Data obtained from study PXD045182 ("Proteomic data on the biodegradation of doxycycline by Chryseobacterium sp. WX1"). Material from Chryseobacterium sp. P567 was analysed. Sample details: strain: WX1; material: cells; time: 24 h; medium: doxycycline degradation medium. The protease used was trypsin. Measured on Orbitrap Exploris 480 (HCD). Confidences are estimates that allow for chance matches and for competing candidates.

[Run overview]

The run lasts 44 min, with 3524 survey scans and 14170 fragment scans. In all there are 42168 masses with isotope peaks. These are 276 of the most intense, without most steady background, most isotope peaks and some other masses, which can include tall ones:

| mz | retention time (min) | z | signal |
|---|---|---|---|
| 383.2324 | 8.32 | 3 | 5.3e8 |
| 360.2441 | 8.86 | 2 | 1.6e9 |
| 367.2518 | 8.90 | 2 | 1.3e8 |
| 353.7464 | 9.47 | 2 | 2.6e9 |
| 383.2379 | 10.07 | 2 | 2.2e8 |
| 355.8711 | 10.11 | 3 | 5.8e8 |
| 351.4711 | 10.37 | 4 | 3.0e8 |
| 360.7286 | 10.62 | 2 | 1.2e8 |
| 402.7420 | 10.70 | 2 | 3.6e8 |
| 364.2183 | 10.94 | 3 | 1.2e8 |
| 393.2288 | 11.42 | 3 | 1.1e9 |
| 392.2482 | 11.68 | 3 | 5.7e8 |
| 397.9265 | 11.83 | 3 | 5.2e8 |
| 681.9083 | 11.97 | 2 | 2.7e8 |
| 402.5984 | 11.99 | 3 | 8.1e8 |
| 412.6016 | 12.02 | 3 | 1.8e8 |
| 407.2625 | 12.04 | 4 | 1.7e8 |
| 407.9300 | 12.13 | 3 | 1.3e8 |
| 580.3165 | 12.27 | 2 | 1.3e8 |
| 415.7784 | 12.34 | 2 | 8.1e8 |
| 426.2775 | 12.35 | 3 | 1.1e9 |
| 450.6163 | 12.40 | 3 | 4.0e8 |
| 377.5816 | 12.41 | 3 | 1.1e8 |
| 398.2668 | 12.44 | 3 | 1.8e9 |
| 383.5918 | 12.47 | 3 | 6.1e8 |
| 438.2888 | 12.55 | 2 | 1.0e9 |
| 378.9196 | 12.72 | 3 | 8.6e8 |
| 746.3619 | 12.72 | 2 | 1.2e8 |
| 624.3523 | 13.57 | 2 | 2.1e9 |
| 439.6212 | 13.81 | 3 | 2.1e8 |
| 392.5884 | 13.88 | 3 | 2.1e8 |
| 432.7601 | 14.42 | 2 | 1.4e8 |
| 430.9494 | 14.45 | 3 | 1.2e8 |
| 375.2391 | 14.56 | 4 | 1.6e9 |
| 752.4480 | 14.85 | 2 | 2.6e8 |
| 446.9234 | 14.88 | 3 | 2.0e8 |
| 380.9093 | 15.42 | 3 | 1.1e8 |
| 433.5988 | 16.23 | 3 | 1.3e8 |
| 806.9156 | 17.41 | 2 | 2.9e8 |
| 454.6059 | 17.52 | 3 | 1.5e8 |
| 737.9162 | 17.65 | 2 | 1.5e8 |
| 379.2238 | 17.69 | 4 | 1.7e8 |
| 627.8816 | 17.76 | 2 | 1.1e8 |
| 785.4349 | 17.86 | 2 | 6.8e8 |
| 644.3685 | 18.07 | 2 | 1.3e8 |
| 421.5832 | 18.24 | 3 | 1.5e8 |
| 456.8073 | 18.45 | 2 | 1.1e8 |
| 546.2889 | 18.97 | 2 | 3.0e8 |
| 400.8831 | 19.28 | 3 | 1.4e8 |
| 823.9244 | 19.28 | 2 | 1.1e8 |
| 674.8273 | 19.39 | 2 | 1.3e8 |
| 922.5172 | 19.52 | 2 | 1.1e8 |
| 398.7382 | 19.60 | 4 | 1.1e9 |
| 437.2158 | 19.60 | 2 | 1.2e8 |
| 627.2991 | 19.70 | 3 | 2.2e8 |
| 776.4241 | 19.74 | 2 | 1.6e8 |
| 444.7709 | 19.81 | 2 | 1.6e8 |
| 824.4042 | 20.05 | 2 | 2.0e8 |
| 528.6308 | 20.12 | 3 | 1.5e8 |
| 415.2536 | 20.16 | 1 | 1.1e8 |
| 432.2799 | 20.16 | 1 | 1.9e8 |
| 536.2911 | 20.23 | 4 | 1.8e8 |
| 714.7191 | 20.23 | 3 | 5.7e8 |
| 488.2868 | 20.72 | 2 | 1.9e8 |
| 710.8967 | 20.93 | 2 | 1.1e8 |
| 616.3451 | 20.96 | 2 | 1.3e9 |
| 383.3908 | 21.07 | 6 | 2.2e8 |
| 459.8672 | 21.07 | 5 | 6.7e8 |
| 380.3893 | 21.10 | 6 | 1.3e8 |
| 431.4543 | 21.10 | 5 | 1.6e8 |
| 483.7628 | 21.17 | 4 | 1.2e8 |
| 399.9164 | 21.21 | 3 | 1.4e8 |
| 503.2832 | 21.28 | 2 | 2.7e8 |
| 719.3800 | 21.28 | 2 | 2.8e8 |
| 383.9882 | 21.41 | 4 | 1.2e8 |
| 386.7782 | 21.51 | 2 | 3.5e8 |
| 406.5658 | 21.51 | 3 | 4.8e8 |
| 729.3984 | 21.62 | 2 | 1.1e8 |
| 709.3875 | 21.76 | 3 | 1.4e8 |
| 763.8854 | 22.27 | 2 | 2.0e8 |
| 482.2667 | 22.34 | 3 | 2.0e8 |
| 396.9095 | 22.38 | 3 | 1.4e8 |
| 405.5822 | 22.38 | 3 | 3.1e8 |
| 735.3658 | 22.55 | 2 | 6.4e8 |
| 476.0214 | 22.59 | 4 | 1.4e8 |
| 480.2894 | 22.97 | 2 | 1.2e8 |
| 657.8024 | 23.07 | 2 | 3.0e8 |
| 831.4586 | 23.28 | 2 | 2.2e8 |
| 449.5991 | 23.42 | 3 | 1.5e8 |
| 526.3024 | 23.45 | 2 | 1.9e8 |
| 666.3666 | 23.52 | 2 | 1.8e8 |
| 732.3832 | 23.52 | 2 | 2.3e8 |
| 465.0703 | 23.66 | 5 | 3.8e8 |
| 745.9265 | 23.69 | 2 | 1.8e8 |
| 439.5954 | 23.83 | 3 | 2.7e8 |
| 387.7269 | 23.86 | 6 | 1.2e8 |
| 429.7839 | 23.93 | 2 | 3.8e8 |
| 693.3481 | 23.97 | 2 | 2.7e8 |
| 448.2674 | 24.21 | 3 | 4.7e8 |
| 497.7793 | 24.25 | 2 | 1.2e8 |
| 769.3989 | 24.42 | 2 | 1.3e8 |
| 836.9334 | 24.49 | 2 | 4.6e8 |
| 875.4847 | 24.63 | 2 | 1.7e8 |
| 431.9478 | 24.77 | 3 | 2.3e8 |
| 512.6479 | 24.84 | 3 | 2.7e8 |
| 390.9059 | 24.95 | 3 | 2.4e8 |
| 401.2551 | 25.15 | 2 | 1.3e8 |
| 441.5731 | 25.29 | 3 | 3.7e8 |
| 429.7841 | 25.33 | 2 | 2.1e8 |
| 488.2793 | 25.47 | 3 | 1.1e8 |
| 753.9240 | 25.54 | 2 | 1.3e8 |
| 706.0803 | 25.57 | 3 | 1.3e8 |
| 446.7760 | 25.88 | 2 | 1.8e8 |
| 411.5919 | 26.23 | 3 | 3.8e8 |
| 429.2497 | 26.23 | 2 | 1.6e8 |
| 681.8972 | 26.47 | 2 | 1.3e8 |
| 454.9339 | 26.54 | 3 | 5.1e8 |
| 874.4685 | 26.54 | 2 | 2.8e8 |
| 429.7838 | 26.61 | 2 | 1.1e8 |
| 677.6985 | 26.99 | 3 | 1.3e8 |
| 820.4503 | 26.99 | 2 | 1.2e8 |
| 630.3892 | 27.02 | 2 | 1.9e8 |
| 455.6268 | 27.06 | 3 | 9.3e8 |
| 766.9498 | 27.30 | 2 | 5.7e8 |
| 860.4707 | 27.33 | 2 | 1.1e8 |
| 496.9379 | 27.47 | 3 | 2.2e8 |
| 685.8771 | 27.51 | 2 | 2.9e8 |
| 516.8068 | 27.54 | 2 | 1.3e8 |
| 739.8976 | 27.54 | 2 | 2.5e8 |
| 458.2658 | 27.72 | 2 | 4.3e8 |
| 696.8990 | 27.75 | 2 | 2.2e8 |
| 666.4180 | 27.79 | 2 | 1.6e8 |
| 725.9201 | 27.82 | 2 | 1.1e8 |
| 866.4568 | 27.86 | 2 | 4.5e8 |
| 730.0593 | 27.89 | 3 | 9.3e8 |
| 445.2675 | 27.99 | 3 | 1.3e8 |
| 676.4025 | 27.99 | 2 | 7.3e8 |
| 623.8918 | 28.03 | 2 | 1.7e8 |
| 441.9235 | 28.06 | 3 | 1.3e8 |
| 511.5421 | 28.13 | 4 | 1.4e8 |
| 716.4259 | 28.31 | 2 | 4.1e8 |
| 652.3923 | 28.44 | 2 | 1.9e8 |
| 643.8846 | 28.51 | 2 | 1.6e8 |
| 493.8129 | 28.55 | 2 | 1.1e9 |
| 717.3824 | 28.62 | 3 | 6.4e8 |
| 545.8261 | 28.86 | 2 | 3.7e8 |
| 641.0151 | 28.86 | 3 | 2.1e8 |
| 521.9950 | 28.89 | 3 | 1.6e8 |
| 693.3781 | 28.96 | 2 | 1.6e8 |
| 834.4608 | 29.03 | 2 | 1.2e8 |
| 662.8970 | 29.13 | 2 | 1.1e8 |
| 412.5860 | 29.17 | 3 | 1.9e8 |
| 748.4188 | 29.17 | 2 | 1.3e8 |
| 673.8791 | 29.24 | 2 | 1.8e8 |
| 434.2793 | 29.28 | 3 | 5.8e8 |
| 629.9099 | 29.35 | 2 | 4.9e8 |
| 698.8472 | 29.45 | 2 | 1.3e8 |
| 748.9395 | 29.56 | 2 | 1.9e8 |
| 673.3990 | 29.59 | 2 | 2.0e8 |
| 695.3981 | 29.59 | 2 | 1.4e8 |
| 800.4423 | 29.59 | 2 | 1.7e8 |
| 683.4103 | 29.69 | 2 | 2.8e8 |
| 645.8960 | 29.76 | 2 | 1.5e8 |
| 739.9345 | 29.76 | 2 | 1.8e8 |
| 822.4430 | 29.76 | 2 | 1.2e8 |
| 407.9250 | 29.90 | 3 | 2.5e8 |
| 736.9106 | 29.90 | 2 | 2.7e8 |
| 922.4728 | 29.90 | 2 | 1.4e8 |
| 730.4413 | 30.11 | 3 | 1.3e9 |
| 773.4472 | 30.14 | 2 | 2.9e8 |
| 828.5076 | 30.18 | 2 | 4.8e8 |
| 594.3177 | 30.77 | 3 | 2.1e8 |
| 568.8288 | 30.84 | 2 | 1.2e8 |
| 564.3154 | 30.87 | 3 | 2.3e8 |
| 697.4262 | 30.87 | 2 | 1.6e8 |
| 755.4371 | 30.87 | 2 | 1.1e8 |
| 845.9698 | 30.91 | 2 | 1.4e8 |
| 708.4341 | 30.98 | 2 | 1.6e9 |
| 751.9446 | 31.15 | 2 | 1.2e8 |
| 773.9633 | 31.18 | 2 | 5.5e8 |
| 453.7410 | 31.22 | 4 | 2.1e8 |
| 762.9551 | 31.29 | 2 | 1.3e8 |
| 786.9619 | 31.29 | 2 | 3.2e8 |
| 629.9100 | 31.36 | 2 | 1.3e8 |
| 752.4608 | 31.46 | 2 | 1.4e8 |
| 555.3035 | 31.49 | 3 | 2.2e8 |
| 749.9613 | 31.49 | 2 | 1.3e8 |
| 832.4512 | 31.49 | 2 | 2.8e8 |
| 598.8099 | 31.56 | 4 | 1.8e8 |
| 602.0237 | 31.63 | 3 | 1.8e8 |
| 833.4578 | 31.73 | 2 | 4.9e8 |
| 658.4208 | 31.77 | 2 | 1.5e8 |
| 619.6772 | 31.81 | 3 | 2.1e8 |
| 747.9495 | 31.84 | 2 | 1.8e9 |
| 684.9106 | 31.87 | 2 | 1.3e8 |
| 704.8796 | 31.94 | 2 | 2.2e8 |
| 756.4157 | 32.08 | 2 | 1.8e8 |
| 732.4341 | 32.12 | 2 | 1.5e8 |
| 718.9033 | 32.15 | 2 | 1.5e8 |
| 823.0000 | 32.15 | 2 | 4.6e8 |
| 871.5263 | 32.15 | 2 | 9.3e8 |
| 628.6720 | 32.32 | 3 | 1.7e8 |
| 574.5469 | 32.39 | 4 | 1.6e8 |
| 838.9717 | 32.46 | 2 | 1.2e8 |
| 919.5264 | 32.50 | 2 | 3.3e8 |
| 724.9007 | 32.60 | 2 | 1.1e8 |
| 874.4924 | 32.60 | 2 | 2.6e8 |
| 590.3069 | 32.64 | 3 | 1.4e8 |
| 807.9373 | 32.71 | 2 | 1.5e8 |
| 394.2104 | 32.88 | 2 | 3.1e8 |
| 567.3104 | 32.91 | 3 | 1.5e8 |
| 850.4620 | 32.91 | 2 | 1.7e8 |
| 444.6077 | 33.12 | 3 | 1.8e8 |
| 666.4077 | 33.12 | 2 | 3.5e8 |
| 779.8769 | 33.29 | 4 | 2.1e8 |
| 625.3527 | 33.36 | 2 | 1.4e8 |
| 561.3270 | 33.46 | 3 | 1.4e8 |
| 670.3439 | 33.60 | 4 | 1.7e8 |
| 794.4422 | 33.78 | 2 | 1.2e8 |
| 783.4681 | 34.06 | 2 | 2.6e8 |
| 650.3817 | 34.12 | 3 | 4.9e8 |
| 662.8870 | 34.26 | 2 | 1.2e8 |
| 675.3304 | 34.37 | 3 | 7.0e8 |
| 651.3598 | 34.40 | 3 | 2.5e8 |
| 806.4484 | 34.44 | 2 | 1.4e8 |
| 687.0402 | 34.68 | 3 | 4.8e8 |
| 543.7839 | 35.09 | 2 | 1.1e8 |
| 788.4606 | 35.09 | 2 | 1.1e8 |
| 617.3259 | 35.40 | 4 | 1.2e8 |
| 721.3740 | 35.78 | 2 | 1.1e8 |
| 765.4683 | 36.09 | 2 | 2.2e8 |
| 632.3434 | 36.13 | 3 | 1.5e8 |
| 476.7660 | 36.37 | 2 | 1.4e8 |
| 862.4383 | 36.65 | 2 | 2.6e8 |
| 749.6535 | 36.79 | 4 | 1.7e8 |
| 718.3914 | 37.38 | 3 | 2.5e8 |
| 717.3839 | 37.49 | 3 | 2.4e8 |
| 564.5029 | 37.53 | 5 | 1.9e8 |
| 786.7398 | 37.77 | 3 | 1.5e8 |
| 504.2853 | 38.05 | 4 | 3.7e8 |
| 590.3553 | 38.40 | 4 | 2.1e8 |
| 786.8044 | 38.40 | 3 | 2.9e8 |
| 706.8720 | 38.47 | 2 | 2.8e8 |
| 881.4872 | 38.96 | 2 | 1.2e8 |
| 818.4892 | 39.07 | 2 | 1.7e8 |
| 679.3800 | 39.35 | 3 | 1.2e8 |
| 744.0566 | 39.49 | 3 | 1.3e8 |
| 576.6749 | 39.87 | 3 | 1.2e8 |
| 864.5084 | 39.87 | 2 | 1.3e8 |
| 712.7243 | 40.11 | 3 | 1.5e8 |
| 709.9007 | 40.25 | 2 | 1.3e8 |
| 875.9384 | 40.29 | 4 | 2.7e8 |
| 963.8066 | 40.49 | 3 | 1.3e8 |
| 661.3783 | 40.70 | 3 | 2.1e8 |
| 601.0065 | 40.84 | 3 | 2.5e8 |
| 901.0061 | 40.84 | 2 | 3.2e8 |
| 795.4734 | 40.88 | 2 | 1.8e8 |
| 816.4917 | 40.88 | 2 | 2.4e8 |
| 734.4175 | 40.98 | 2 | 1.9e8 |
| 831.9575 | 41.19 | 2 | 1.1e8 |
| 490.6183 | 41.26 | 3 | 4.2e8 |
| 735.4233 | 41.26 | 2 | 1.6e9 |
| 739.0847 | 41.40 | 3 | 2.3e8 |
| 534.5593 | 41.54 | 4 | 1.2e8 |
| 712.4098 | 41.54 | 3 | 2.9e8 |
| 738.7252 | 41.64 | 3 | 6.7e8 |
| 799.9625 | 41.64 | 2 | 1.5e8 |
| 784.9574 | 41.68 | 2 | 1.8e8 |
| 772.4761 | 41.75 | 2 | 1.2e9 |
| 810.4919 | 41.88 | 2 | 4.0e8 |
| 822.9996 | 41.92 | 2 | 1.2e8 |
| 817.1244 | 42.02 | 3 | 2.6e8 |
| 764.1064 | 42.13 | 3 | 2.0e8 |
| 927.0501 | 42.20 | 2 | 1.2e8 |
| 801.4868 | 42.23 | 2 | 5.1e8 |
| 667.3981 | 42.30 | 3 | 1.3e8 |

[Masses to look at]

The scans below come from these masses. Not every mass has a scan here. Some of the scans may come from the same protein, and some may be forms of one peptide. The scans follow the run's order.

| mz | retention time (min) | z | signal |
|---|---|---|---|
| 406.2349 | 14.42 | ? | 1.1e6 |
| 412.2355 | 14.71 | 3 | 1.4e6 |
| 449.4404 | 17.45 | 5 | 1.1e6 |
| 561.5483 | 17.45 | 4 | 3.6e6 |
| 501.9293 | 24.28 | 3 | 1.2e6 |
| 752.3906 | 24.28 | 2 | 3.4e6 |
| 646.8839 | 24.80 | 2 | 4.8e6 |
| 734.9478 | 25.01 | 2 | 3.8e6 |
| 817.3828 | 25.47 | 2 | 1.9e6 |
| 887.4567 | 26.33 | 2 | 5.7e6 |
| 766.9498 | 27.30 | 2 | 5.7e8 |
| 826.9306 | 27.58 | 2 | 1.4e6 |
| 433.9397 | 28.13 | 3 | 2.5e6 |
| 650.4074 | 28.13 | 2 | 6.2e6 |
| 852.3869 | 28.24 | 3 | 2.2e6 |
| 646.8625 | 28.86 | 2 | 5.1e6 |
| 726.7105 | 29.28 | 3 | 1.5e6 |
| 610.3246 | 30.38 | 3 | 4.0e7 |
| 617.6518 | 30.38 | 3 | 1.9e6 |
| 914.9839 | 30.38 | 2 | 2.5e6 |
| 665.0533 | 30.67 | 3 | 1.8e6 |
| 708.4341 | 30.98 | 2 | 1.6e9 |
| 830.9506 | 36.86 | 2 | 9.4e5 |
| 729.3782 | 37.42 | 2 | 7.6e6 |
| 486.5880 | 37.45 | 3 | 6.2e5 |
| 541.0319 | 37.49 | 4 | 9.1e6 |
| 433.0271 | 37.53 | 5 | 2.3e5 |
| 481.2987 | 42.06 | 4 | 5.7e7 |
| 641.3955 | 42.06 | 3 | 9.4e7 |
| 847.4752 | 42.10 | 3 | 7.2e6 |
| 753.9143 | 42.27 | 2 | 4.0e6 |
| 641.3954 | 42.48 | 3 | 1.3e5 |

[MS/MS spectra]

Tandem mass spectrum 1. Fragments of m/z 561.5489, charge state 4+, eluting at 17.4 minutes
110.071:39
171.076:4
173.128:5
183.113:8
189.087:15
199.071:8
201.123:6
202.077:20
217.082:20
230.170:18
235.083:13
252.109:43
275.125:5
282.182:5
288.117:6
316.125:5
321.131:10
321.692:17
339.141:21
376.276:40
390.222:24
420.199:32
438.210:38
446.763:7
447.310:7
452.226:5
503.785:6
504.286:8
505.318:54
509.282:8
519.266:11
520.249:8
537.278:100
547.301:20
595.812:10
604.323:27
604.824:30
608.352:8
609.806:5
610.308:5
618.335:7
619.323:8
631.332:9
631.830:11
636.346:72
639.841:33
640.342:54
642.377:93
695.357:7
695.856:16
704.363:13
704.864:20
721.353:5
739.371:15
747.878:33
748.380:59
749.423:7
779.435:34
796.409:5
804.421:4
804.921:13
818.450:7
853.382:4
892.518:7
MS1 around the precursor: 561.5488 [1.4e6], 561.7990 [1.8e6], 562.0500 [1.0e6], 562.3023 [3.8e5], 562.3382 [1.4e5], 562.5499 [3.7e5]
Matched peaks:
376.276  y1
505.318  y2
642.377  y3
321.692  y3++
779.435  y4
390.222  y4++
892.518  y5
446.763  y5++
503.785  y6++
547.301  y7++
604.323  y8++
639.841  y9++
704.363  y10++
747.878  y11++
804.421  y12++
252.109  b2
339.141  b3
438.210  b4
537.278  b5
636.346  b6
749.423  b7
595.812  y8-NH3++
631.332  y9-NH3++
695.357  y10-H2O++
739.371  y11-NH3++
235.083  b2-NH3
321.131  b3-H2O
420.199  b4-H2O
519.266  b5-H2O
520.249  b5-NH3
618.335  b6-H2O
818.450  b8-H2O
610.308  b12-H2O++
509.282  a5
608.352  a6
173.128  LS-CO internal
183.113  LS-H2O internal
189.087  SE-CO internal
199.071  SE-H2O internal
201.123  LS internal
217.082  SE internal
275.125  HH internal
288.117  SEA internal
316.125  NSN internal
452.226  SNLH internal
110.071  imm H
230.170  tag ion
604.824  y8++ iso1
631.830  y9-NH3++ iso1
704.864  y10++ iso1
748.380  y11++ iso1
Assignment: NHSVVVLSEANSNLHHEK(tmt) - 0.99
From: 2-succinyl-5-enolpyruvyl-6-hydroxy-3-cyclohexene-1-carboxylate synthase (menD, A0A411DP98, Chryseobacterium indologenes)

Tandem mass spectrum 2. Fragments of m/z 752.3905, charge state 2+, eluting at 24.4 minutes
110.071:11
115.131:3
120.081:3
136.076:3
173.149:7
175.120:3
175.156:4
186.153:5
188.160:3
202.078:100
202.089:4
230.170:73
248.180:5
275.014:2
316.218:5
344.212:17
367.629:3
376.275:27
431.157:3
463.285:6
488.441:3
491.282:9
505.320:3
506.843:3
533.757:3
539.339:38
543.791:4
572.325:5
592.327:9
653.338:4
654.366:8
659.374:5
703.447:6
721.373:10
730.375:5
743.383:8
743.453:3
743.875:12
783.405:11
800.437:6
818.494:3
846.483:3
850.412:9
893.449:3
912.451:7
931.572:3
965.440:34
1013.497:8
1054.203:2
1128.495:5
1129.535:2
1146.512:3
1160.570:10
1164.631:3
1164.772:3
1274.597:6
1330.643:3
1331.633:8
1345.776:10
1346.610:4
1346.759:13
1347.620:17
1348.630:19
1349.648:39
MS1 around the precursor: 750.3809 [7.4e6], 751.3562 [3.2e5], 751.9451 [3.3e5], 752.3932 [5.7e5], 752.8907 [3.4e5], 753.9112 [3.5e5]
Matched peaks:
376.275  y1
539.339  y2
654.366  y3
783.405  y4
912.451  y5
1013.497  y6
1160.570  y7
344.212  b1
491.282  b2
592.327  b3
721.373  b4
850.412  b5
965.440  b6
1128.495  b7
316.218  a1
463.285  a2
743.383  precursor-H2O++
743.875  precursor-NH3++
120.081  imm F
136.076  imm Y
230.170  tag ion
Assignment: (tmt)-NFTEEDYK(tmt) - 0.99
From: 2-succinyl-5-enolpyruvyl-6-hydroxy-3-cyclohexene-1-carboxylate synthase (menD, A0A411DP98, Chryseobacterium indologenes)

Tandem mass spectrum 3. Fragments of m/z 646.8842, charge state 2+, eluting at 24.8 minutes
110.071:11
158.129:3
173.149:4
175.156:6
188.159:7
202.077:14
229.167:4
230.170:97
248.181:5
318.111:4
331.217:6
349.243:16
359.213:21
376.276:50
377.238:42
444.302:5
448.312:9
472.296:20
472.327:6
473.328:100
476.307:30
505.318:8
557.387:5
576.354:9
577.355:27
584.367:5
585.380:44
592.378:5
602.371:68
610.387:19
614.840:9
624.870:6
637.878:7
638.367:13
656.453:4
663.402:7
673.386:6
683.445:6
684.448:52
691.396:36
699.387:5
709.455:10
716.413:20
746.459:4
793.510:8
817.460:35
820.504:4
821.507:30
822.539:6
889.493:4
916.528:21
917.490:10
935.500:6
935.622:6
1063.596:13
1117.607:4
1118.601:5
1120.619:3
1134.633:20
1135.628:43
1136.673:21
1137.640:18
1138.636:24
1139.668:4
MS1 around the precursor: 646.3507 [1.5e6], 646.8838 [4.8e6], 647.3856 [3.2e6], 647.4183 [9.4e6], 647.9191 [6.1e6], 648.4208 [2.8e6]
Matched peaks:
376.276  y1
505.318  y2
602.371  y3
716.413  y4
817.460  y5
916.528  y6
377.238  b1
476.307  b2
577.355  b3
691.396  b4
917.490  b6
699.387  y4-NH3
673.386  b4-H2O
349.243  a1
448.312  a2
663.402  a4
889.493  a6
637.878  precursor-H2O++
638.367  precursor-NH3++
230.170  tag ion
Assignment: (tmt)-FVTNPEK(tmt) - 0.99
From: Chaperonin GroEL (groL, A0A411DKB4, Chryseobacterium indologenes)

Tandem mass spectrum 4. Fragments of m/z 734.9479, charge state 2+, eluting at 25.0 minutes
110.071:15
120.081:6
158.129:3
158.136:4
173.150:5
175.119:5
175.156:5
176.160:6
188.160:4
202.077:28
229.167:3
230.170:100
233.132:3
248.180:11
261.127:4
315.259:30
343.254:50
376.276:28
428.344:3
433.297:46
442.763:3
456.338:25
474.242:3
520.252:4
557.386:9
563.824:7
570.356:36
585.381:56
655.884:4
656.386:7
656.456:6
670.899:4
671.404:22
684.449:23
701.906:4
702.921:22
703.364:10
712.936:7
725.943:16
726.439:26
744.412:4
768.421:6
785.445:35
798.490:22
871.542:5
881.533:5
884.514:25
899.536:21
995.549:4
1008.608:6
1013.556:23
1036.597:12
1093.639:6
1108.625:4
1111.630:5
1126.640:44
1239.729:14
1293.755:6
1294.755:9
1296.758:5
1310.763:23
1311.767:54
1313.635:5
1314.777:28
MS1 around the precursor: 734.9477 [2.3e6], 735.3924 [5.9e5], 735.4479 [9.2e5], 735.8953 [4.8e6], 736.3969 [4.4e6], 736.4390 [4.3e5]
Matched peaks:
376.276  y1
433.297  y2
570.356  y3
671.404  y4
785.445  y5
884.514  y6
442.763  y6++
1013.556  y7
1126.640  y8
563.824  y8++
343.254  b1
456.338  b2
585.381  b3
684.449  b4
798.490  b5
899.536  b6
1036.597  b7
768.421  y5-NH3
995.549  y7-H2O
1108.625  y8-H2O
881.533  b6-H2O
315.259  a1
428.344  a2
557.386  a3
656.456  a4
871.542  a6
1008.608  a7
725.943  precursor-H2O++
726.439  precursor-NH3++
110.071  imm H
230.170  tag ion
Assignment: (tmt)-ILEVNTHGK(tmt) - 0.99
From: 2-succinyl-5-enolpyruvyl-6-hydroxy-3-cyclohexene-1-carboxylate synthase (menD, A0A411DP98, Chryseobacterium indologenes)

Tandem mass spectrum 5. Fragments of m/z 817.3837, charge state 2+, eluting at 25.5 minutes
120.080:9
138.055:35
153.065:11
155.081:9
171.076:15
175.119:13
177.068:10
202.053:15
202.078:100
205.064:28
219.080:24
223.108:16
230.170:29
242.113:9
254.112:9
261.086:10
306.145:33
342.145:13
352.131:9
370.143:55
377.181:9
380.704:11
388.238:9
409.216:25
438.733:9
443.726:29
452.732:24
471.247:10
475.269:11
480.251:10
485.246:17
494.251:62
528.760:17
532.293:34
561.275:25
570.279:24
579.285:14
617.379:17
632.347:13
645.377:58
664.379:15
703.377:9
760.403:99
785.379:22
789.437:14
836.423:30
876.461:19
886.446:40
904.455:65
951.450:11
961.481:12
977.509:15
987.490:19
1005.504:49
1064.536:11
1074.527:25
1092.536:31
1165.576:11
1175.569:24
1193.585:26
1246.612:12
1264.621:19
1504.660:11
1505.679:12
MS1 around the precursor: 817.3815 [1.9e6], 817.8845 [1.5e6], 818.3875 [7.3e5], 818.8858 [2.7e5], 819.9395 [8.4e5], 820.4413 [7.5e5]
Matched peaks:
223.108  y2
370.143  y3
388.238  b2
475.269  b3
532.293  b4
645.377  b5
760.403  b6
904.455  b8
1005.504  b9
1092.536  b10
1193.585  b11
1264.621  b12
306.145  y3-CH4SO
352.131  y3-H2O
377.181  y4-CH4SO
886.446  b8-H2O
987.490  b9-H2O
1074.527  b10-H2O
1175.569  b11-H2O
1246.612  b12-H2O
617.379  a5
876.461  a8
977.509  a9
1064.536  a10
785.379  precursor-CH4SO++
177.068  M(ox)G-CO internal
205.064  M(ox)G internal
219.080  AM(ox) internal
120.080  imm F
230.170  tag ion
Assignment: (tmt)-GTSGIDGSTSTAM(ox)GF - 0.99
From: 2-succinyl-5-enolpyruvyl-6-hydroxy-3-cyclohexene-1-carboxylate synthase (menD, A0A411DP98, Chryseobacterium indologenes)

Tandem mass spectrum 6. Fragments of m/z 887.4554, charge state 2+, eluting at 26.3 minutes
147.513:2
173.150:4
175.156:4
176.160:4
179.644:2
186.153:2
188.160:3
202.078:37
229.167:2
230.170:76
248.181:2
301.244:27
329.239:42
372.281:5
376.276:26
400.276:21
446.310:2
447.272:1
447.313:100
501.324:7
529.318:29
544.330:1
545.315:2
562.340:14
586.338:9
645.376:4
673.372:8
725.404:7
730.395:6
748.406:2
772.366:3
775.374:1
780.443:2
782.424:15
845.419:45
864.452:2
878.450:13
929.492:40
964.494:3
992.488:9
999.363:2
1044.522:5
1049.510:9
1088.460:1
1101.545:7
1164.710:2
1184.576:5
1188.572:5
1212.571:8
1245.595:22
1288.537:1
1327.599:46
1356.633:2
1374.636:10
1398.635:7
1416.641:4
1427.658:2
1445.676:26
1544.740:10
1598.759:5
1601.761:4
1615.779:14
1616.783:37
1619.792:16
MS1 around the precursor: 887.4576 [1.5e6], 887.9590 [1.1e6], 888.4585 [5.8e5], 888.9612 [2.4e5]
Matched peaks:
376.276  y1
447.313  y2
562.340  y3
725.404  y4
782.424  y5
929.492  y6
1044.522  y7
1101.545  y8
1188.572  y9
1245.595  y10
1374.636  y11
1445.676  y12
329.239  b1
400.276  b2
529.318  b3
586.338  b4
673.372  b5
730.395  b6
845.419  b7
992.488  b8
1049.510  b9
1212.571  b10
1327.599  b11
1398.635  b12
544.330  y3-H2O
545.315  y3-NH3
1356.633  y11-H2O
1427.658  y12-H2O
301.244  a1
372.281  a2
501.324  a3
645.376  a5
964.494  a8
1184.576  a10
878.450  precursor-H2O++
230.170  tag ion
Assignment: (tmt)-VAEGSGDFGYN(deam)AK(tmt) - 0.99
From: Chaperonin GroEL (groL, A0A411DKB4, Chryseobacterium indologenes)

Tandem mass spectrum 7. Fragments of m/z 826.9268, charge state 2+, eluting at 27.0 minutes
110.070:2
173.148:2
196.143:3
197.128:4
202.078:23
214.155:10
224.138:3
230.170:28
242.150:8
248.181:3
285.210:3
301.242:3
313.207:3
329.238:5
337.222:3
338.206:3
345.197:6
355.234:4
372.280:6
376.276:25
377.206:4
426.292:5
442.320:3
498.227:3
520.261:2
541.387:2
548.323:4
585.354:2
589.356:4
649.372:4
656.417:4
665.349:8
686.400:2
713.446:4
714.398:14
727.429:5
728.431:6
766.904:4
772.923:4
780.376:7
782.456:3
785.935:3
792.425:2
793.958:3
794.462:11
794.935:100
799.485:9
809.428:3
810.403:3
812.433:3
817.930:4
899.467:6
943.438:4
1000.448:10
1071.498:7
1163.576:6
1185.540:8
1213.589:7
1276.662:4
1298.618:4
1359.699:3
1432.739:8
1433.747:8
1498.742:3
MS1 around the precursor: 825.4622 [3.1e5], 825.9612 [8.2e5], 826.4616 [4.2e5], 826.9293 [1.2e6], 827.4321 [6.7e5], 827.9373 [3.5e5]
Matched peaks:
376.276  y1
665.349  y3
780.376  y4
943.438  y5
1071.498  y7
1185.540  y8
1298.618  y9
242.150  b2
355.234  b3
224.138  b2-H2O
337.222  b3-H2O
338.206  b3-NH3
214.155  a2
817.930  precursor-H2O++
230.170  tag ion
Assignment: QILLNAGYDC(cam)EK(tmt) - 0.99
From: Protein glutaminase domain-containing protein (EU348_08955, A0A411DLS3, Chryseobacterium indologenes)

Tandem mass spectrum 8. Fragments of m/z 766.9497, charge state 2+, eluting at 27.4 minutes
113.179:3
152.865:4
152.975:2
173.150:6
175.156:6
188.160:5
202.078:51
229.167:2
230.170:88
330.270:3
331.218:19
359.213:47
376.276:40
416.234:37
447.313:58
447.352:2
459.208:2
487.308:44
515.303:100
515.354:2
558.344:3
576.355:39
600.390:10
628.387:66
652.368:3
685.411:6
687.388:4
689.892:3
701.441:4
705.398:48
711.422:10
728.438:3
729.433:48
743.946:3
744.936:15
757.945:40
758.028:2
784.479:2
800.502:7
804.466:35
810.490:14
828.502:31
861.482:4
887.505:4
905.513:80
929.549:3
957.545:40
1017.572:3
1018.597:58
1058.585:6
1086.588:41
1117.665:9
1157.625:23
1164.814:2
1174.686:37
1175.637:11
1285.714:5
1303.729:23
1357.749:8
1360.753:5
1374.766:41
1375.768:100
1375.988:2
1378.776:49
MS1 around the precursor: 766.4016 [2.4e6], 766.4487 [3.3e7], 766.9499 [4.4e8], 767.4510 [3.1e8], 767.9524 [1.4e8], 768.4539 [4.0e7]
Matched peaks:
376.276  y1
447.313  y2
576.355  y3
705.398  y4
804.466  y5
905.513  y6
1018.597  y7
1117.665  y8
1174.686  y9
359.213  b1
416.234  b2
515.303  b3
628.387  b4
729.433  b5
828.502  b6
957.545  b7
1086.588  b8
1157.625  b9
558.344  y3-H2O
687.388  y4-H2O
887.505  y6-H2O
711.422  b5-H2O
810.490  b6-H2O
331.218  a1
487.308  a3
600.390  a4
701.441  a5
800.502  a6
929.549  a7
1058.585  a8
757.945  precursor-H2O++
459.208  TVEE internal
230.170  tag ion
Assignment: (tmt)-EGVITVEEAK(tmt) - 0.99
From: Chaperonin GroEL (groL, A0A411DKB4, Chryseobacterium indologenes)

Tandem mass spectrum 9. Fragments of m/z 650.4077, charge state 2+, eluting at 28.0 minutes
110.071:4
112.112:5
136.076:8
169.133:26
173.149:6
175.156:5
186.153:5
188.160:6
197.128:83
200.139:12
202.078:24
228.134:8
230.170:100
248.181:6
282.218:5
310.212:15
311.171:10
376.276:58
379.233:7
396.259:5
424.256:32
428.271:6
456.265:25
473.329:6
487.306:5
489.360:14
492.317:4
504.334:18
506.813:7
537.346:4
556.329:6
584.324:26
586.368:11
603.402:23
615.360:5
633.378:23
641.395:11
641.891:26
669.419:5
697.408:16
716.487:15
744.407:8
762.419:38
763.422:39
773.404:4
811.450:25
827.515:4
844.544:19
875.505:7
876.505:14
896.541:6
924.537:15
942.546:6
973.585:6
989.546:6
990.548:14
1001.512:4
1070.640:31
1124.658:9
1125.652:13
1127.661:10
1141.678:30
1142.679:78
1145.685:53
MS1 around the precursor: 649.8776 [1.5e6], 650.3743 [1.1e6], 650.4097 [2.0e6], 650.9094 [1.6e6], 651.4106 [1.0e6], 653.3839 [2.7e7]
Matched peaks:
376.276  y1
489.360  y2
603.402  y3
716.487  y4
844.544  y5
973.585  y6
456.265  b2
584.324  b3
697.408  b4
811.450  b5
924.537  b6
827.515  y5-NH3
428.271  a2
556.329  a3
896.541  a6
641.395  precursor-H2O++
641.891  precursor-NH3++
230.170  tag ion
Assignment: (tmt)-PEQLNLK(tmt) - 0.99
From: DNA gyrase subunit A (gyrA, A0A411DIH4, Chryseobacterium indologenes)

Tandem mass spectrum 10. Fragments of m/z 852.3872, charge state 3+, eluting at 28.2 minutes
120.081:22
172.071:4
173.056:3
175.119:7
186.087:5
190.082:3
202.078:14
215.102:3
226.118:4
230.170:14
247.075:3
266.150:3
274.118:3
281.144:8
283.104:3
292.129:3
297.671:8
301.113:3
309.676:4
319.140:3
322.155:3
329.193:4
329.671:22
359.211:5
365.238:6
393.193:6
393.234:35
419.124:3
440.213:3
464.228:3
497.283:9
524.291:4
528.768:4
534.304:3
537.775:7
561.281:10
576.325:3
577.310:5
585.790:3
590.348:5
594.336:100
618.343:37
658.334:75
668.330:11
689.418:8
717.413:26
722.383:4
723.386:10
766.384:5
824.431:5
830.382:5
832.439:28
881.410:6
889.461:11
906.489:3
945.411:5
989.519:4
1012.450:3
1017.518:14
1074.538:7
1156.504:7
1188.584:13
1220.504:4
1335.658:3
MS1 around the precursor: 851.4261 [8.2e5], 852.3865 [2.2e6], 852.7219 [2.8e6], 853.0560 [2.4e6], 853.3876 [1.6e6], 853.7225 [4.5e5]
Matched peaks:
175.119  y1
322.155  y2
393.193  y3
464.228  y4
561.281  y5
281.144  y5++
658.334  y6
329.671  y6++
830.382  y8
945.411  y9
1220.504  y12
393.234  b1
618.343  b3
717.413  b4
832.439  b5
889.461  b6
1017.518  b7
1074.538  b8
1188.584  b9
1335.658  b10
329.193  y3-CH4SO
497.283  y5-CH4SO
594.336  y6-CH4SO
297.671  y6-CH4SO++
766.384  y8-CH4SO
881.410  y9-CH4SO
1012.450  y10-CH4SO
1156.504  y12-CH4SO
365.238  a1
590.348  a3
689.418  a4
989.519  a7
172.071  GN internal
173.056  DG internal
186.087  GQ internal
215.102  VD internal
226.118  PQ internal
247.075  MD internal
266.150  PPA internal
274.118  FGS-H2O internal
292.129  FGS internal
301.113  DGQ internal
319.140  GNF internal
419.124  MDGD internal
440.213  PQVD internal
120.081  imm F
230.170  tag ion
Assignment: (tmt)-YPQVDGQGNFGSMDGDPPAAM(ox)R - 0.99
From: DNA gyrase subunit A (gyrA, A0A411DIH4, Chryseobacterium indologenes)

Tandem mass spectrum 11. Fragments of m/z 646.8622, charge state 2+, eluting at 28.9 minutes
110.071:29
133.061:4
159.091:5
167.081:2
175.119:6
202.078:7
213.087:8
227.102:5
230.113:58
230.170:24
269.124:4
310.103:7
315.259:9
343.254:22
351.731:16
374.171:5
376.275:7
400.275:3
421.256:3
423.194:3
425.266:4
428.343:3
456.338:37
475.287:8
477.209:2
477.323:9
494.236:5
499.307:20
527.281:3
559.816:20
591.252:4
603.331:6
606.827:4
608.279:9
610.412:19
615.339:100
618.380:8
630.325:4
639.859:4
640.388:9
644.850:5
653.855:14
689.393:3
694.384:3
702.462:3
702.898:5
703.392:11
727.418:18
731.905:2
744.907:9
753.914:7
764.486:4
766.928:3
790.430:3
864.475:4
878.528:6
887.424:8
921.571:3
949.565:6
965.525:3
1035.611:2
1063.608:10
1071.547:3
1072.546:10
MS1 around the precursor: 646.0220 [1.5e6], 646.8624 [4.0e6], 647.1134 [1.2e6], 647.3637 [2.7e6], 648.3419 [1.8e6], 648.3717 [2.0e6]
Matched peaks:
133.061  y1
230.113  y2
343.254  b1
456.338  b2
610.412  b4
764.486  b6
878.528  b7
949.565  b8
1063.608  b9
213.087  y2-NH3
315.259  a1
428.343  a2
921.571  a8
1035.611  a9
269.124  PGN internal
494.236  PGPGNA internal
230.170  tag ion
Assignment: (tmt)-IIPGPGNANPN - 0.99
From: 2-succinyl-5-enolpyruvyl-6-hydroxy-3-cyclohexene-1-carboxylate synthase (menD, A0A411DP98, Chryseobacterium indologenes)

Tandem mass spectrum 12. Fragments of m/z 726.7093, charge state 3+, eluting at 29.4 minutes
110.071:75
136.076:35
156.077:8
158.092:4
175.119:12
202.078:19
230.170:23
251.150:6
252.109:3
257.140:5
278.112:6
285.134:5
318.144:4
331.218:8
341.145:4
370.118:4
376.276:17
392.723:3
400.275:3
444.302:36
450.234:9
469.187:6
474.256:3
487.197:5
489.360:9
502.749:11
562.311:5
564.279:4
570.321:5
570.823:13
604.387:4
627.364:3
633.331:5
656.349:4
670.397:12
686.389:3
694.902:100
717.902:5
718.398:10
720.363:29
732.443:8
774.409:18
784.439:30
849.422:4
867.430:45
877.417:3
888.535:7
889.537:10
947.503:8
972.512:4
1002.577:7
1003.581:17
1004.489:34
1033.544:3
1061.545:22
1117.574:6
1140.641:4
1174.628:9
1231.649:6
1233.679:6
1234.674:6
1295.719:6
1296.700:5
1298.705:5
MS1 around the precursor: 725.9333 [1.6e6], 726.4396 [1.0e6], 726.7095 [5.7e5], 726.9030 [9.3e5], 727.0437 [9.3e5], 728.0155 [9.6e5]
Matched peaks:
175.119  y1
633.331  y6
720.363  y7
867.430  y8
1004.489  y9
502.749  y9++
1117.574  y10
331.218  b1
444.302  b2
670.397  b4
784.439  b5
947.503  b6
1061.545  b7
1174.628  b8
656.349  b9++
158.092  y1-NH3
849.422  y8-H2O
251.150  IH internal
257.140  HF-CO internal
278.112  NY internal
285.134  HF internal
341.145  PEN internal
110.071  imm H
136.076  imm Y
230.170  tag ion
Assignment: (tmt)-TIPENYNIHFSNSSGIR - 0.99
From: 2-succinyl-5-enolpyruvyl-6-hydroxy-3-cyclohexene-1-carboxylate synthase (menD, A0A411DP98, Chryseobacterium indologenes)

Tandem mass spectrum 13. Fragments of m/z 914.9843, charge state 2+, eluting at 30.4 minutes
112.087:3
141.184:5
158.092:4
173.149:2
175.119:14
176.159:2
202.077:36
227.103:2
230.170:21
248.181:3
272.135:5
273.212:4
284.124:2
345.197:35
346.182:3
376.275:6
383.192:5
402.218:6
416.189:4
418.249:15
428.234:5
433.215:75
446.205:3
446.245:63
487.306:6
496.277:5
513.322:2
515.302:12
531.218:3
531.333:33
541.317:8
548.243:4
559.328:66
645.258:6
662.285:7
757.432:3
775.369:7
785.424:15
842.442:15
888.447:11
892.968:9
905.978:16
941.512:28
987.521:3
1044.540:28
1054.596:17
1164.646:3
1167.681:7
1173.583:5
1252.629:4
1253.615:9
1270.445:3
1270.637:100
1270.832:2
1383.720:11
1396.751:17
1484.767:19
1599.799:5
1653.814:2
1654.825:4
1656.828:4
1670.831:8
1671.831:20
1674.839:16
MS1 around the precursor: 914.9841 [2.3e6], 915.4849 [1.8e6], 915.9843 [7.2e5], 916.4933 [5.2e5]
Matched peaks:
175.119  y1
346.182  y3
433.215  y4
548.243  y5
662.285  y6
775.369  y7
888.447  y8
987.521  y9
1044.540  y10
1173.583  y11
1270.637  y12
1383.720  y13
1484.767  y14
345.197  b1
446.245  b2
559.328  b3
785.424  b5
842.442  b6
941.512  b7
1054.596  b8
1167.681  b9
1396.751  b11
158.092  y1-NH3
272.135  y2-NH3
416.189  y4-NH3
531.218  y5-NH3
645.258  y6-NH3
1252.629  y12-H2O
1253.615  y12-NH3
428.234  b2-H2O
541.317  b3-H2O
418.249  a2
531.333  a3
757.432  a5
905.978  precursor-H2O++
227.103  PE internal
284.124  PEG internal
383.192  PEGV internal
496.277  PEGVI internal
112.087  imm R-NH3
230.170  tag ion
Assignment: (tmt)-DTLPEGVIINDSGNR - 0.99
From: Prolyl-tRNA synthetase (EU348_08325, A0A411DLE5, Chryseobacterium indologenes)

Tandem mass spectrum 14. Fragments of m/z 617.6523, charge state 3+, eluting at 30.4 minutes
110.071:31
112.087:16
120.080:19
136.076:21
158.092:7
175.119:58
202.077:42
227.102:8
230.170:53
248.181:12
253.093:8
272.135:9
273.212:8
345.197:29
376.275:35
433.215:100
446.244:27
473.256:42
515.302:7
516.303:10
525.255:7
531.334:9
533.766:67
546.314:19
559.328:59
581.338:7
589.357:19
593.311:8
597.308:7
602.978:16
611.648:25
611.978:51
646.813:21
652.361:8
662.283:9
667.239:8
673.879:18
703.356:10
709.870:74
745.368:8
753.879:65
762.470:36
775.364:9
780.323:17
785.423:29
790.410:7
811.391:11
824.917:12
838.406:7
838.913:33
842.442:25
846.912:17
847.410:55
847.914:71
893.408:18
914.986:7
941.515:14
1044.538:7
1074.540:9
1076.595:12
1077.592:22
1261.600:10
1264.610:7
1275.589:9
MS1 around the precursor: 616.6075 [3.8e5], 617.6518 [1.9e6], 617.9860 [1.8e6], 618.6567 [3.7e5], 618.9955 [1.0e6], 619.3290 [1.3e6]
Matched peaks: no ion series assigned
Assignment: unassigned

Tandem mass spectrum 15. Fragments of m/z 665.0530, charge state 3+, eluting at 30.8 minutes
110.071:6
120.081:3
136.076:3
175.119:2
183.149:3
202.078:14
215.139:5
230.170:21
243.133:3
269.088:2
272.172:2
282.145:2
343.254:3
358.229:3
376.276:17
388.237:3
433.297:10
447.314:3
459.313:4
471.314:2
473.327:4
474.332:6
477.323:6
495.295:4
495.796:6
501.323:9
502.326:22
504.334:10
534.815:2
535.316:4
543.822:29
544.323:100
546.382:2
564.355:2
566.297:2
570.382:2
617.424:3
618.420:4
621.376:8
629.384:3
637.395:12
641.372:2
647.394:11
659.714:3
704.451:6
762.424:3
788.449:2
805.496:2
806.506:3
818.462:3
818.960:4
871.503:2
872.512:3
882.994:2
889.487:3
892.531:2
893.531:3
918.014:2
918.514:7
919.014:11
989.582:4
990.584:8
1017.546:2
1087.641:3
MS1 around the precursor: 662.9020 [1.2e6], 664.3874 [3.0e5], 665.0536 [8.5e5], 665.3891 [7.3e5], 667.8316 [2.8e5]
Matched peaks:
376.276  y1
447.314  y2
546.382  y3
818.462  y15++
358.229  b1
471.314  b2
570.382  b3
230.170  tag ion
818.960  y15++ iso1
Assignment: (tmt)-QIVANAGGEGSVIVAK(tmt), carrying a sodium ion in place of a proton (+21.982 Da) at an undetermined site - 0.40
From: Chaperonin GroEL (groL, A0A411DKB4, Chryseobacterium indologenes), if the peptide is right

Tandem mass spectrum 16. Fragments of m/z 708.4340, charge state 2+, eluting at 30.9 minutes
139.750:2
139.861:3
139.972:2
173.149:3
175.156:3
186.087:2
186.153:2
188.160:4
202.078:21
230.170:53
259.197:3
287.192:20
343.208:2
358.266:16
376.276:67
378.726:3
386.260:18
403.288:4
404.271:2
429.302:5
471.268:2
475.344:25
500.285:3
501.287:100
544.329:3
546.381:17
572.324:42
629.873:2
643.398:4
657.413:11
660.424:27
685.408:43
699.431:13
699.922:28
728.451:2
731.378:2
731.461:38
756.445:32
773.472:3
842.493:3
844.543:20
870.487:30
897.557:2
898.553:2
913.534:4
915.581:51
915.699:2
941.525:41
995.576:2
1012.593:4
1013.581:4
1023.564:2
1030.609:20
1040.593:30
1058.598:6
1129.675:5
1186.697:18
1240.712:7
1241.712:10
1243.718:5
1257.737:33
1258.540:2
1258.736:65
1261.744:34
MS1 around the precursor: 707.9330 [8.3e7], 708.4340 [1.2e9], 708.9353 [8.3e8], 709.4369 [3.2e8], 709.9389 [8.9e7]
Matched peaks:
376.276  y1
475.344  y2
546.381  y3
660.424  y4
731.461  y5
844.543  y6
915.581  y7
1030.609  y8
1129.675  y9
287.192  b1
386.260  b2
501.287  b3
572.324  b4
685.408  b5
756.445  b6
870.487  b7
941.525  b8
1040.593  b9
643.398  y4-NH3
898.553  y7-NH3
1012.593  y8-H2O
1013.581  y8-NH3
1023.564  b9-NH3
259.197  a1
358.266  a2
544.329  a4
657.413  a5
728.451  a6
842.493  a7
913.534  a8
699.431  precursor-H2O++
699.922  precursor-NH3++
186.087  AN internal
230.170  tag ion
Assignment: (tmt)-GVDALANAVK(tmt) - 0.99
From: Chaperonin GroEL (groL, A0A411DKB4, Chryseobacterium indologenes)

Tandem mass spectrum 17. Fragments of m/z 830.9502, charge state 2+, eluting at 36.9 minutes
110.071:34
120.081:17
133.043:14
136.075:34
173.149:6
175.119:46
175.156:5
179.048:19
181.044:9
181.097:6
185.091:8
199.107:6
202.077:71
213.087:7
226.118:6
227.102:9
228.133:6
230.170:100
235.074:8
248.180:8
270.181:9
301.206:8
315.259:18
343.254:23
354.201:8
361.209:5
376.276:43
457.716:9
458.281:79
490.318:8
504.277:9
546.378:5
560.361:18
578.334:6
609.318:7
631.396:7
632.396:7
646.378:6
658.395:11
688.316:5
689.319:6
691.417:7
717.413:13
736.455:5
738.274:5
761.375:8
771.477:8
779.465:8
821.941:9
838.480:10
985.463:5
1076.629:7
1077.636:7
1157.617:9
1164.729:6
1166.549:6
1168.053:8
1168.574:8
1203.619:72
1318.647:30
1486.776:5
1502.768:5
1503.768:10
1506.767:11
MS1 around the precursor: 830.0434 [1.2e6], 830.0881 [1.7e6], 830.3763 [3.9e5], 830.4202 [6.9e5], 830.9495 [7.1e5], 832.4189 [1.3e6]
Matched peaks:
175.119  y1
504.277  y4
761.375  y6
1203.619  y10
1318.647  y11
343.254  b1
458.281  b2
658.395  b4
771.477  b5
1157.617  b8
1486.776  b11
315.259  a1
821.941  precursor-H2O++
230.170  tag ion
Assignment: (tmt)-IN(deam)SILEQELTDR - 0.99
From: SPFH domain-containing protein (EG352_02365, A0A5R9PM51, Chryseobacterium indologenes)

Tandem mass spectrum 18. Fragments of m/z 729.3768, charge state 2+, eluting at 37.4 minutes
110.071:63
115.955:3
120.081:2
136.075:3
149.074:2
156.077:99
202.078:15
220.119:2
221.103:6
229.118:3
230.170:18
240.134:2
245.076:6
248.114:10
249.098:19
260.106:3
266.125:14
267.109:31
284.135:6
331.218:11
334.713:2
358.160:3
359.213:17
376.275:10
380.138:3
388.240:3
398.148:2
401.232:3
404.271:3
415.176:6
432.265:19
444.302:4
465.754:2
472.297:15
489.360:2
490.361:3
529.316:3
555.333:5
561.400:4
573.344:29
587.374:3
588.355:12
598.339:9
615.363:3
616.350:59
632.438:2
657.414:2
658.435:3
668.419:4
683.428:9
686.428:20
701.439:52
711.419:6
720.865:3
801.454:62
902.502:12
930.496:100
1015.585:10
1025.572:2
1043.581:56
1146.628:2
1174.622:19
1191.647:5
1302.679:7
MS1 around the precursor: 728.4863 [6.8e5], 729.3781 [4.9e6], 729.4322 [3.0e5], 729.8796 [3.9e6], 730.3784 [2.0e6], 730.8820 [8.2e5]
Matched peaks:
156.077  y1
284.135  y2
415.176  y3
359.213  b1
472.297  b2
573.344  b3
686.428  b4
801.454  b5
930.496  b6
1043.581  b7
1174.622  b8
1302.679  b9
266.125  y2-H2O
267.109  y2-NH3
398.148  y3-NH3
555.333  b3-H2O
668.419  b4-H2O
1025.572  b7-H2O
331.218  a1
444.302  a2
658.435  a4
902.502  a6
1015.585  a7
1146.628  a8
720.865  precursor-NH3++
229.118  ID internal
245.076  DE internal
260.106  MQ internal
358.160  IDE internal
110.071  imm H
230.170  tag ion
Assignment: (tmt)-EITIDELMQH - 0.99
From: DNA gyrase subunit A (gyrA, A0A411DIH4, Chryseobacterium indologenes)

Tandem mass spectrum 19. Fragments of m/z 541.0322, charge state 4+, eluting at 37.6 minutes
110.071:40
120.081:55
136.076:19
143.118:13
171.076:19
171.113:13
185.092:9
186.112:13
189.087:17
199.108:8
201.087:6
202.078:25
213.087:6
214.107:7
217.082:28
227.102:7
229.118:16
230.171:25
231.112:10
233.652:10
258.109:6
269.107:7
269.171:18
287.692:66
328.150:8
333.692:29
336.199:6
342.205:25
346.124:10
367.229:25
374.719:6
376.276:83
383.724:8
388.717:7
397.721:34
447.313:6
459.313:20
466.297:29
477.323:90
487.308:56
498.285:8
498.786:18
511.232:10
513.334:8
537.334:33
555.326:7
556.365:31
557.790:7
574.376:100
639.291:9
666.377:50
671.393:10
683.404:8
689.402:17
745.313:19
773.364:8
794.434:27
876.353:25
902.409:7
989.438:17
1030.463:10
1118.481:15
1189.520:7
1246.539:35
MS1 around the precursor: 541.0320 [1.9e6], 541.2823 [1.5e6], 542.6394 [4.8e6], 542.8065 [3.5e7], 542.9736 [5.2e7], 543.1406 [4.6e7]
Matched peaks:
376.276  y1
477.323  y2
574.376  y3
287.692  y3++
689.402  y4
217.082  b2
346.124  b3
745.313  b6
876.353  b7
989.438  b8
1118.481  b9
1189.520  b10
1246.539  b11
459.313  y2-H2O
556.365  y3-H2O
671.393  y4-H2O
336.199  y4-H2O++
189.087  a2
143.118  GI-CO internal
171.113  GI internal
185.092  DP-CO internal
199.108  PT internal
201.087  EA internal
213.087  DP internal
229.118  ID internal
258.109  EAG internal
269.107  HM internal
511.232  HMLE internal
110.071  imm H
136.076  imm Y
230.171  tag ion
Assignment: TDEYVHMLEAGIIDPTK(tmt) - 0.99
From: Chaperonin GroEL (groL, A0A411DKB4, Chryseobacterium indologenes)

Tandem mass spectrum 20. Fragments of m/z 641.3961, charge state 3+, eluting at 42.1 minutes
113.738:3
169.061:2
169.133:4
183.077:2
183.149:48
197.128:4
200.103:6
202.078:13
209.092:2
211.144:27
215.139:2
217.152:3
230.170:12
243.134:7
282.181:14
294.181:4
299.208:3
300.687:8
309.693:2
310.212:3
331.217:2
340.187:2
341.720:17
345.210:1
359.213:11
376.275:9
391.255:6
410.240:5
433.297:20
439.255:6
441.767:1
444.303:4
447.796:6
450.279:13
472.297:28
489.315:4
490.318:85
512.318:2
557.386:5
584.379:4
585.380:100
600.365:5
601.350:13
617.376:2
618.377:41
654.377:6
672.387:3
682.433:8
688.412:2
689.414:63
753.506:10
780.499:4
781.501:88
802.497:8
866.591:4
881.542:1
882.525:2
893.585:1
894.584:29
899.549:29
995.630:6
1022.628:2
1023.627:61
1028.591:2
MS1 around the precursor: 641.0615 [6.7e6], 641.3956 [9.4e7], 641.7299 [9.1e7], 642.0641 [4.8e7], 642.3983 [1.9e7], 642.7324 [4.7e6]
Matched peaks:
376.275  y1
433.297  y2
217.152  y2++
490.318  y3
618.377  y4
309.693  y4++
689.414  y5
345.210  y5++
802.497  y6
899.549  y7
450.279  y7++
1028.591  y8
359.213  b1
472.297  b2
585.380  b3
682.433  b4
781.501  b5
894.584  b6
1023.627  b7
600.365  y4-H2O
601.350  y4-NH3
672.387  y5-NH3
882.525  y7-NH3
441.767  y7-NH3++
331.217  a1
444.303  a2
557.386  a3
753.506  a5
866.591  a6
995.630  a7
169.133  PV-CO internal
183.149  LP-CO internal
197.128  PV internal
200.103  AQ internal
211.144  LP internal
215.139  LE-CO internal
243.134  LE internal
282.181  PIA internal
310.212  LPV internal
340.187  LEP internal
410.240  PIAQ internal
439.255  PVLE internal
230.170  tag ion
Assignment: (tmt)-ELLPVLEPIAQGGK(tmt) - 0.99
From: Chaperonin GroEL (groL, A0A411DKB4, Chryseobacterium indologenes)

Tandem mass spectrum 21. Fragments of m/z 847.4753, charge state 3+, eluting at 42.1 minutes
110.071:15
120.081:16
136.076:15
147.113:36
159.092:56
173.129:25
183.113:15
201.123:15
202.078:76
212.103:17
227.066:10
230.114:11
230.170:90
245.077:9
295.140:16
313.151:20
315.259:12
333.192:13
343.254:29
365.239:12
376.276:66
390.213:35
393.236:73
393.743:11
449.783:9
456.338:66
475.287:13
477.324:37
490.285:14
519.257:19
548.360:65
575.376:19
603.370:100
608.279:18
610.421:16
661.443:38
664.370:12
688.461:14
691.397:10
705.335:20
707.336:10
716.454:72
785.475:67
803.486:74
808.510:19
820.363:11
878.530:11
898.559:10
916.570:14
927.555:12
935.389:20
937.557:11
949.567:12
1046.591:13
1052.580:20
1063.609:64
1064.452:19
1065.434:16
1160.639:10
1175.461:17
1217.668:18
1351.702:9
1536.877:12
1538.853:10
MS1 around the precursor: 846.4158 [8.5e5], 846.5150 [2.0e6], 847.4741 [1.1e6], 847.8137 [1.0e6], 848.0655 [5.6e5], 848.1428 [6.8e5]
Against scan 11, this peptide measures about 1247.69 Da heavier. Recurring here: that scan's b1, b2, b7, b8 and b9.
Matched peaks:
376.276  y1
477.324  y2
548.360  y3
661.443  y4
808.510  y5
937.557  y6
1052.580  y7
343.254  b1
456.338  b2
878.530  b7
949.567  b8
1063.609  b9
1046.591  b9-NH3
315.259  a1
212.103  GPG internal
295.140  PNT-H2O internal
313.151  PNT internal
120.081  imm F
230.170  tag ion
Assignment: (tmt)-IIPGPGNANPNTLDEFIATK(tmt) - 0.99
From: 2-succinyl-5-enolpyruvyl-6-hydroxy-3-cyclohexene-1-carboxylate synthase (menD, A0A411DP98, Chryseobacterium indologenes)

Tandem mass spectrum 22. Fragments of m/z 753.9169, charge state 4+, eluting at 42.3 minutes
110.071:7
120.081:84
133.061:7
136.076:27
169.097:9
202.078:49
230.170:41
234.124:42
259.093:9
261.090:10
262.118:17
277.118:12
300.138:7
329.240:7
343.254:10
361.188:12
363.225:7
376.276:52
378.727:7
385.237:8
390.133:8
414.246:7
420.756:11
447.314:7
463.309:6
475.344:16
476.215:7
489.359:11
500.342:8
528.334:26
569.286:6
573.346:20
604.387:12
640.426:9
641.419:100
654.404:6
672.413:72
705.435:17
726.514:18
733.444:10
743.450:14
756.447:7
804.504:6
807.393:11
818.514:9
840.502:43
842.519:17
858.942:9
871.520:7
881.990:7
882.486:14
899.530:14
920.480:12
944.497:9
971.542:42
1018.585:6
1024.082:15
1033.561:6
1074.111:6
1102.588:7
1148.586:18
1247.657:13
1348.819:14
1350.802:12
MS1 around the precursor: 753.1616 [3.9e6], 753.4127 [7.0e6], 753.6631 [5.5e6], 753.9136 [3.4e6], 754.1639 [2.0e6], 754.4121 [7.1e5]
Matched peaks:
376.276  y1
475.344  y2
604.387  y3
705.435  y4
818.514  y5
329.240  b1
756.447  b5
882.486  y13-H2O++
230.170  tag ion
Assignment: (tmt)-VALENAASVSGM(ox)LLTTEC(cam)VITEVK(tmt) with an M+3 precursor - 0.90
From: Chaperonin GroEL (groL, A0A411DKB4, Chryseobacterium indologenes)

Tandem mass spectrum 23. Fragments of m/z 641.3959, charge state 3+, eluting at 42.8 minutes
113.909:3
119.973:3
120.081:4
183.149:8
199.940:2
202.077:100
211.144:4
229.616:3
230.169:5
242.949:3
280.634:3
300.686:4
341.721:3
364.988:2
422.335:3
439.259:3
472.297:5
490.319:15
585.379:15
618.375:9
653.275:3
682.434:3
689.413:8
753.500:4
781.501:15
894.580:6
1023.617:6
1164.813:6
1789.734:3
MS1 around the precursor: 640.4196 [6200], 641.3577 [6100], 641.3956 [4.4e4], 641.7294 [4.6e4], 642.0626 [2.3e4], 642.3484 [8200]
Same precursor as scan 20. Recurring here: that scan's b3, b4, b5, b6, b7, y3, y4 and y5.
Matched peaks:
490.319  y3
618.375  y4
689.413  y5
472.297  b2
585.379  b3
682.434  b4
781.501  b5
894.580  b6
1023.617  b7
230.169  tag ion
Assignment: (tmt)-ELLPVLEPIAQGGK(tmt) - 0.99
From: Chaperonin GroEL (groL, A0A411DKB4, Chryseobacterium indologenes)

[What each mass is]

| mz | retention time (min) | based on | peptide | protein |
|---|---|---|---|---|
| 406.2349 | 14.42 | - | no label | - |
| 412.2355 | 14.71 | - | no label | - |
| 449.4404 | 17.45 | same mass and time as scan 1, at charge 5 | NHSVVVLSEANSNLHHEK(tmt) | menD |
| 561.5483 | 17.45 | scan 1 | NHSVVVLSEANSNLHHEK(tmt) | menD |
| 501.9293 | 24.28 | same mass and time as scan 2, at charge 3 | (tmt)-NFTEEDYK(tmt) | menD |
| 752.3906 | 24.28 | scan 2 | (tmt)-NFTEEDYK(tmt) | menD |
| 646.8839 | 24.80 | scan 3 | (tmt)-FVTNPEK(tmt) | groL |
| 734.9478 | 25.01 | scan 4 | (tmt)-ILEVNTHGK(tmt) | menD |
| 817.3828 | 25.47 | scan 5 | (tmt)-GTSGIDGSTSTAM(ox)GF | menD |
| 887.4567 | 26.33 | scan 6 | (tmt)-VAEGSGDFGYN(deam)AK(tmt) | groL |
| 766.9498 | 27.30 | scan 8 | (tmt)-EGVITVEEAK(tmt) | groL |
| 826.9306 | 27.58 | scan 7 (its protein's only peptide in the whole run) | QILLNAGYDC(cam)EK(tmt) | Protein glutaminase domain-containing protein (A0A411DLS3) (rests on one peptide) |
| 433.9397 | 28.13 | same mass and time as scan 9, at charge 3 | (tmt)-PEQLNLK(tmt) | gyrA |
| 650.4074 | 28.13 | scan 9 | (tmt)-PEQLNLK(tmt) | gyrA |
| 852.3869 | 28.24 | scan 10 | (tmt)-YPQVDGQGNFGSMDGDPPAAM(ox)R | gyrA |
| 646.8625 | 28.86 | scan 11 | (tmt)-IIPGPGNANPN | menD |
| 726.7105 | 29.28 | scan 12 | (tmt)-TIPENYNIHFSNSSGIR | menD |
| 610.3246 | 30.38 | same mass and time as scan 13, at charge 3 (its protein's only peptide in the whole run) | (tmt)-DTLPEGVIINDSGNR | Prolyl-tRNA synthetase (A0A411DLE5) (rests on one peptide) |
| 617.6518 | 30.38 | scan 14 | no label | - |
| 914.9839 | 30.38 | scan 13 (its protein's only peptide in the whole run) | (tmt)-DTLPEGVIINDSGNR | Prolyl-tRNA synthetase (A0A411DLE5) (rests on one peptide) |
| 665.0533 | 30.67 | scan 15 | (tmt)-QIVANAGGEGSVIVAK(tmt) and a sodium ion in place of a proton (+21.982 Da), position not fixed by the fragments (only a guess) | groL, if the peptide is right |
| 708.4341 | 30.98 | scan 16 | (tmt)-GVDALANAVK(tmt) | groL |
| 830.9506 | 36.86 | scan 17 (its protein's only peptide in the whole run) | (tmt)-IN(deam)SILEQELTDR | SPFH domain-containing protein (A0A5R9PM51) (rests on one peptide) |
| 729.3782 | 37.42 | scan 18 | (tmt)-EITIDELMQH | gyrA |
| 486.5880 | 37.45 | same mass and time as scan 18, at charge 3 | (tmt)-EITIDELMQH | gyrA |
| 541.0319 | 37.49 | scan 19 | TDEYVHMLEAGIIDPTK(tmt) | groL |
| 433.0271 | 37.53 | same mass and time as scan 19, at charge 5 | TDEYVHMLEAGIIDPTK(tmt) | groL |
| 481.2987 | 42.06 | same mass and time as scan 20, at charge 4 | (tmt)-ELLPVLEPIAQGGK(tmt) | groL |
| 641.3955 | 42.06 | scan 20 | (tmt)-ELLPVLEPIAQGGK(tmt) | groL |
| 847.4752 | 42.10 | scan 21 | (tmt)-IIPGPGNANPNTLDEFIATK(tmt) | menD |
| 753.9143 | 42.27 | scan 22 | (tmt)-VALENAASVSGM(ox)LLTTEC(cam)VITEVK(tmt) with an M+3 precursor | groL |
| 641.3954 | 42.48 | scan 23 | (tmt)-ELLPVLEPIAQGGK(tmt) | groL |

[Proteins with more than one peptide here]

- Scans 1, 2, 4, 5, 11, 12 and 21: 7 peptides of 2-succinyl-5-enolpyruvyl-6-hydroxy-3-cyclohexene-1-carboxylate synthase (menD, A0A411DP98, Chryseobacterium indologenes). These scans cover residues 236-253, 264-271, 379-395, 412-426, 474-493 and 534-542 of its 556 residues.
- Scans 3, 6, 8, 16, 19, 20, 22 and 23: 7 peptides of Chaperonin GroEL (groL, A0A411DKB4, Chryseobacterium indologenes). These scans cover residues 18-27, 172-181, 204-210, 232-245, 469-498 and 502-525 of its 541 residues. Scan 15 may belong here too.
- Scans 9, 10 and 18: 3 peptides of DNA gyrase subunit A (gyrA, A0A411DIH4, Chryseobacterium indologenes). These scans cover residues 100-121, 202-211 and 340-346 of its 864 residues.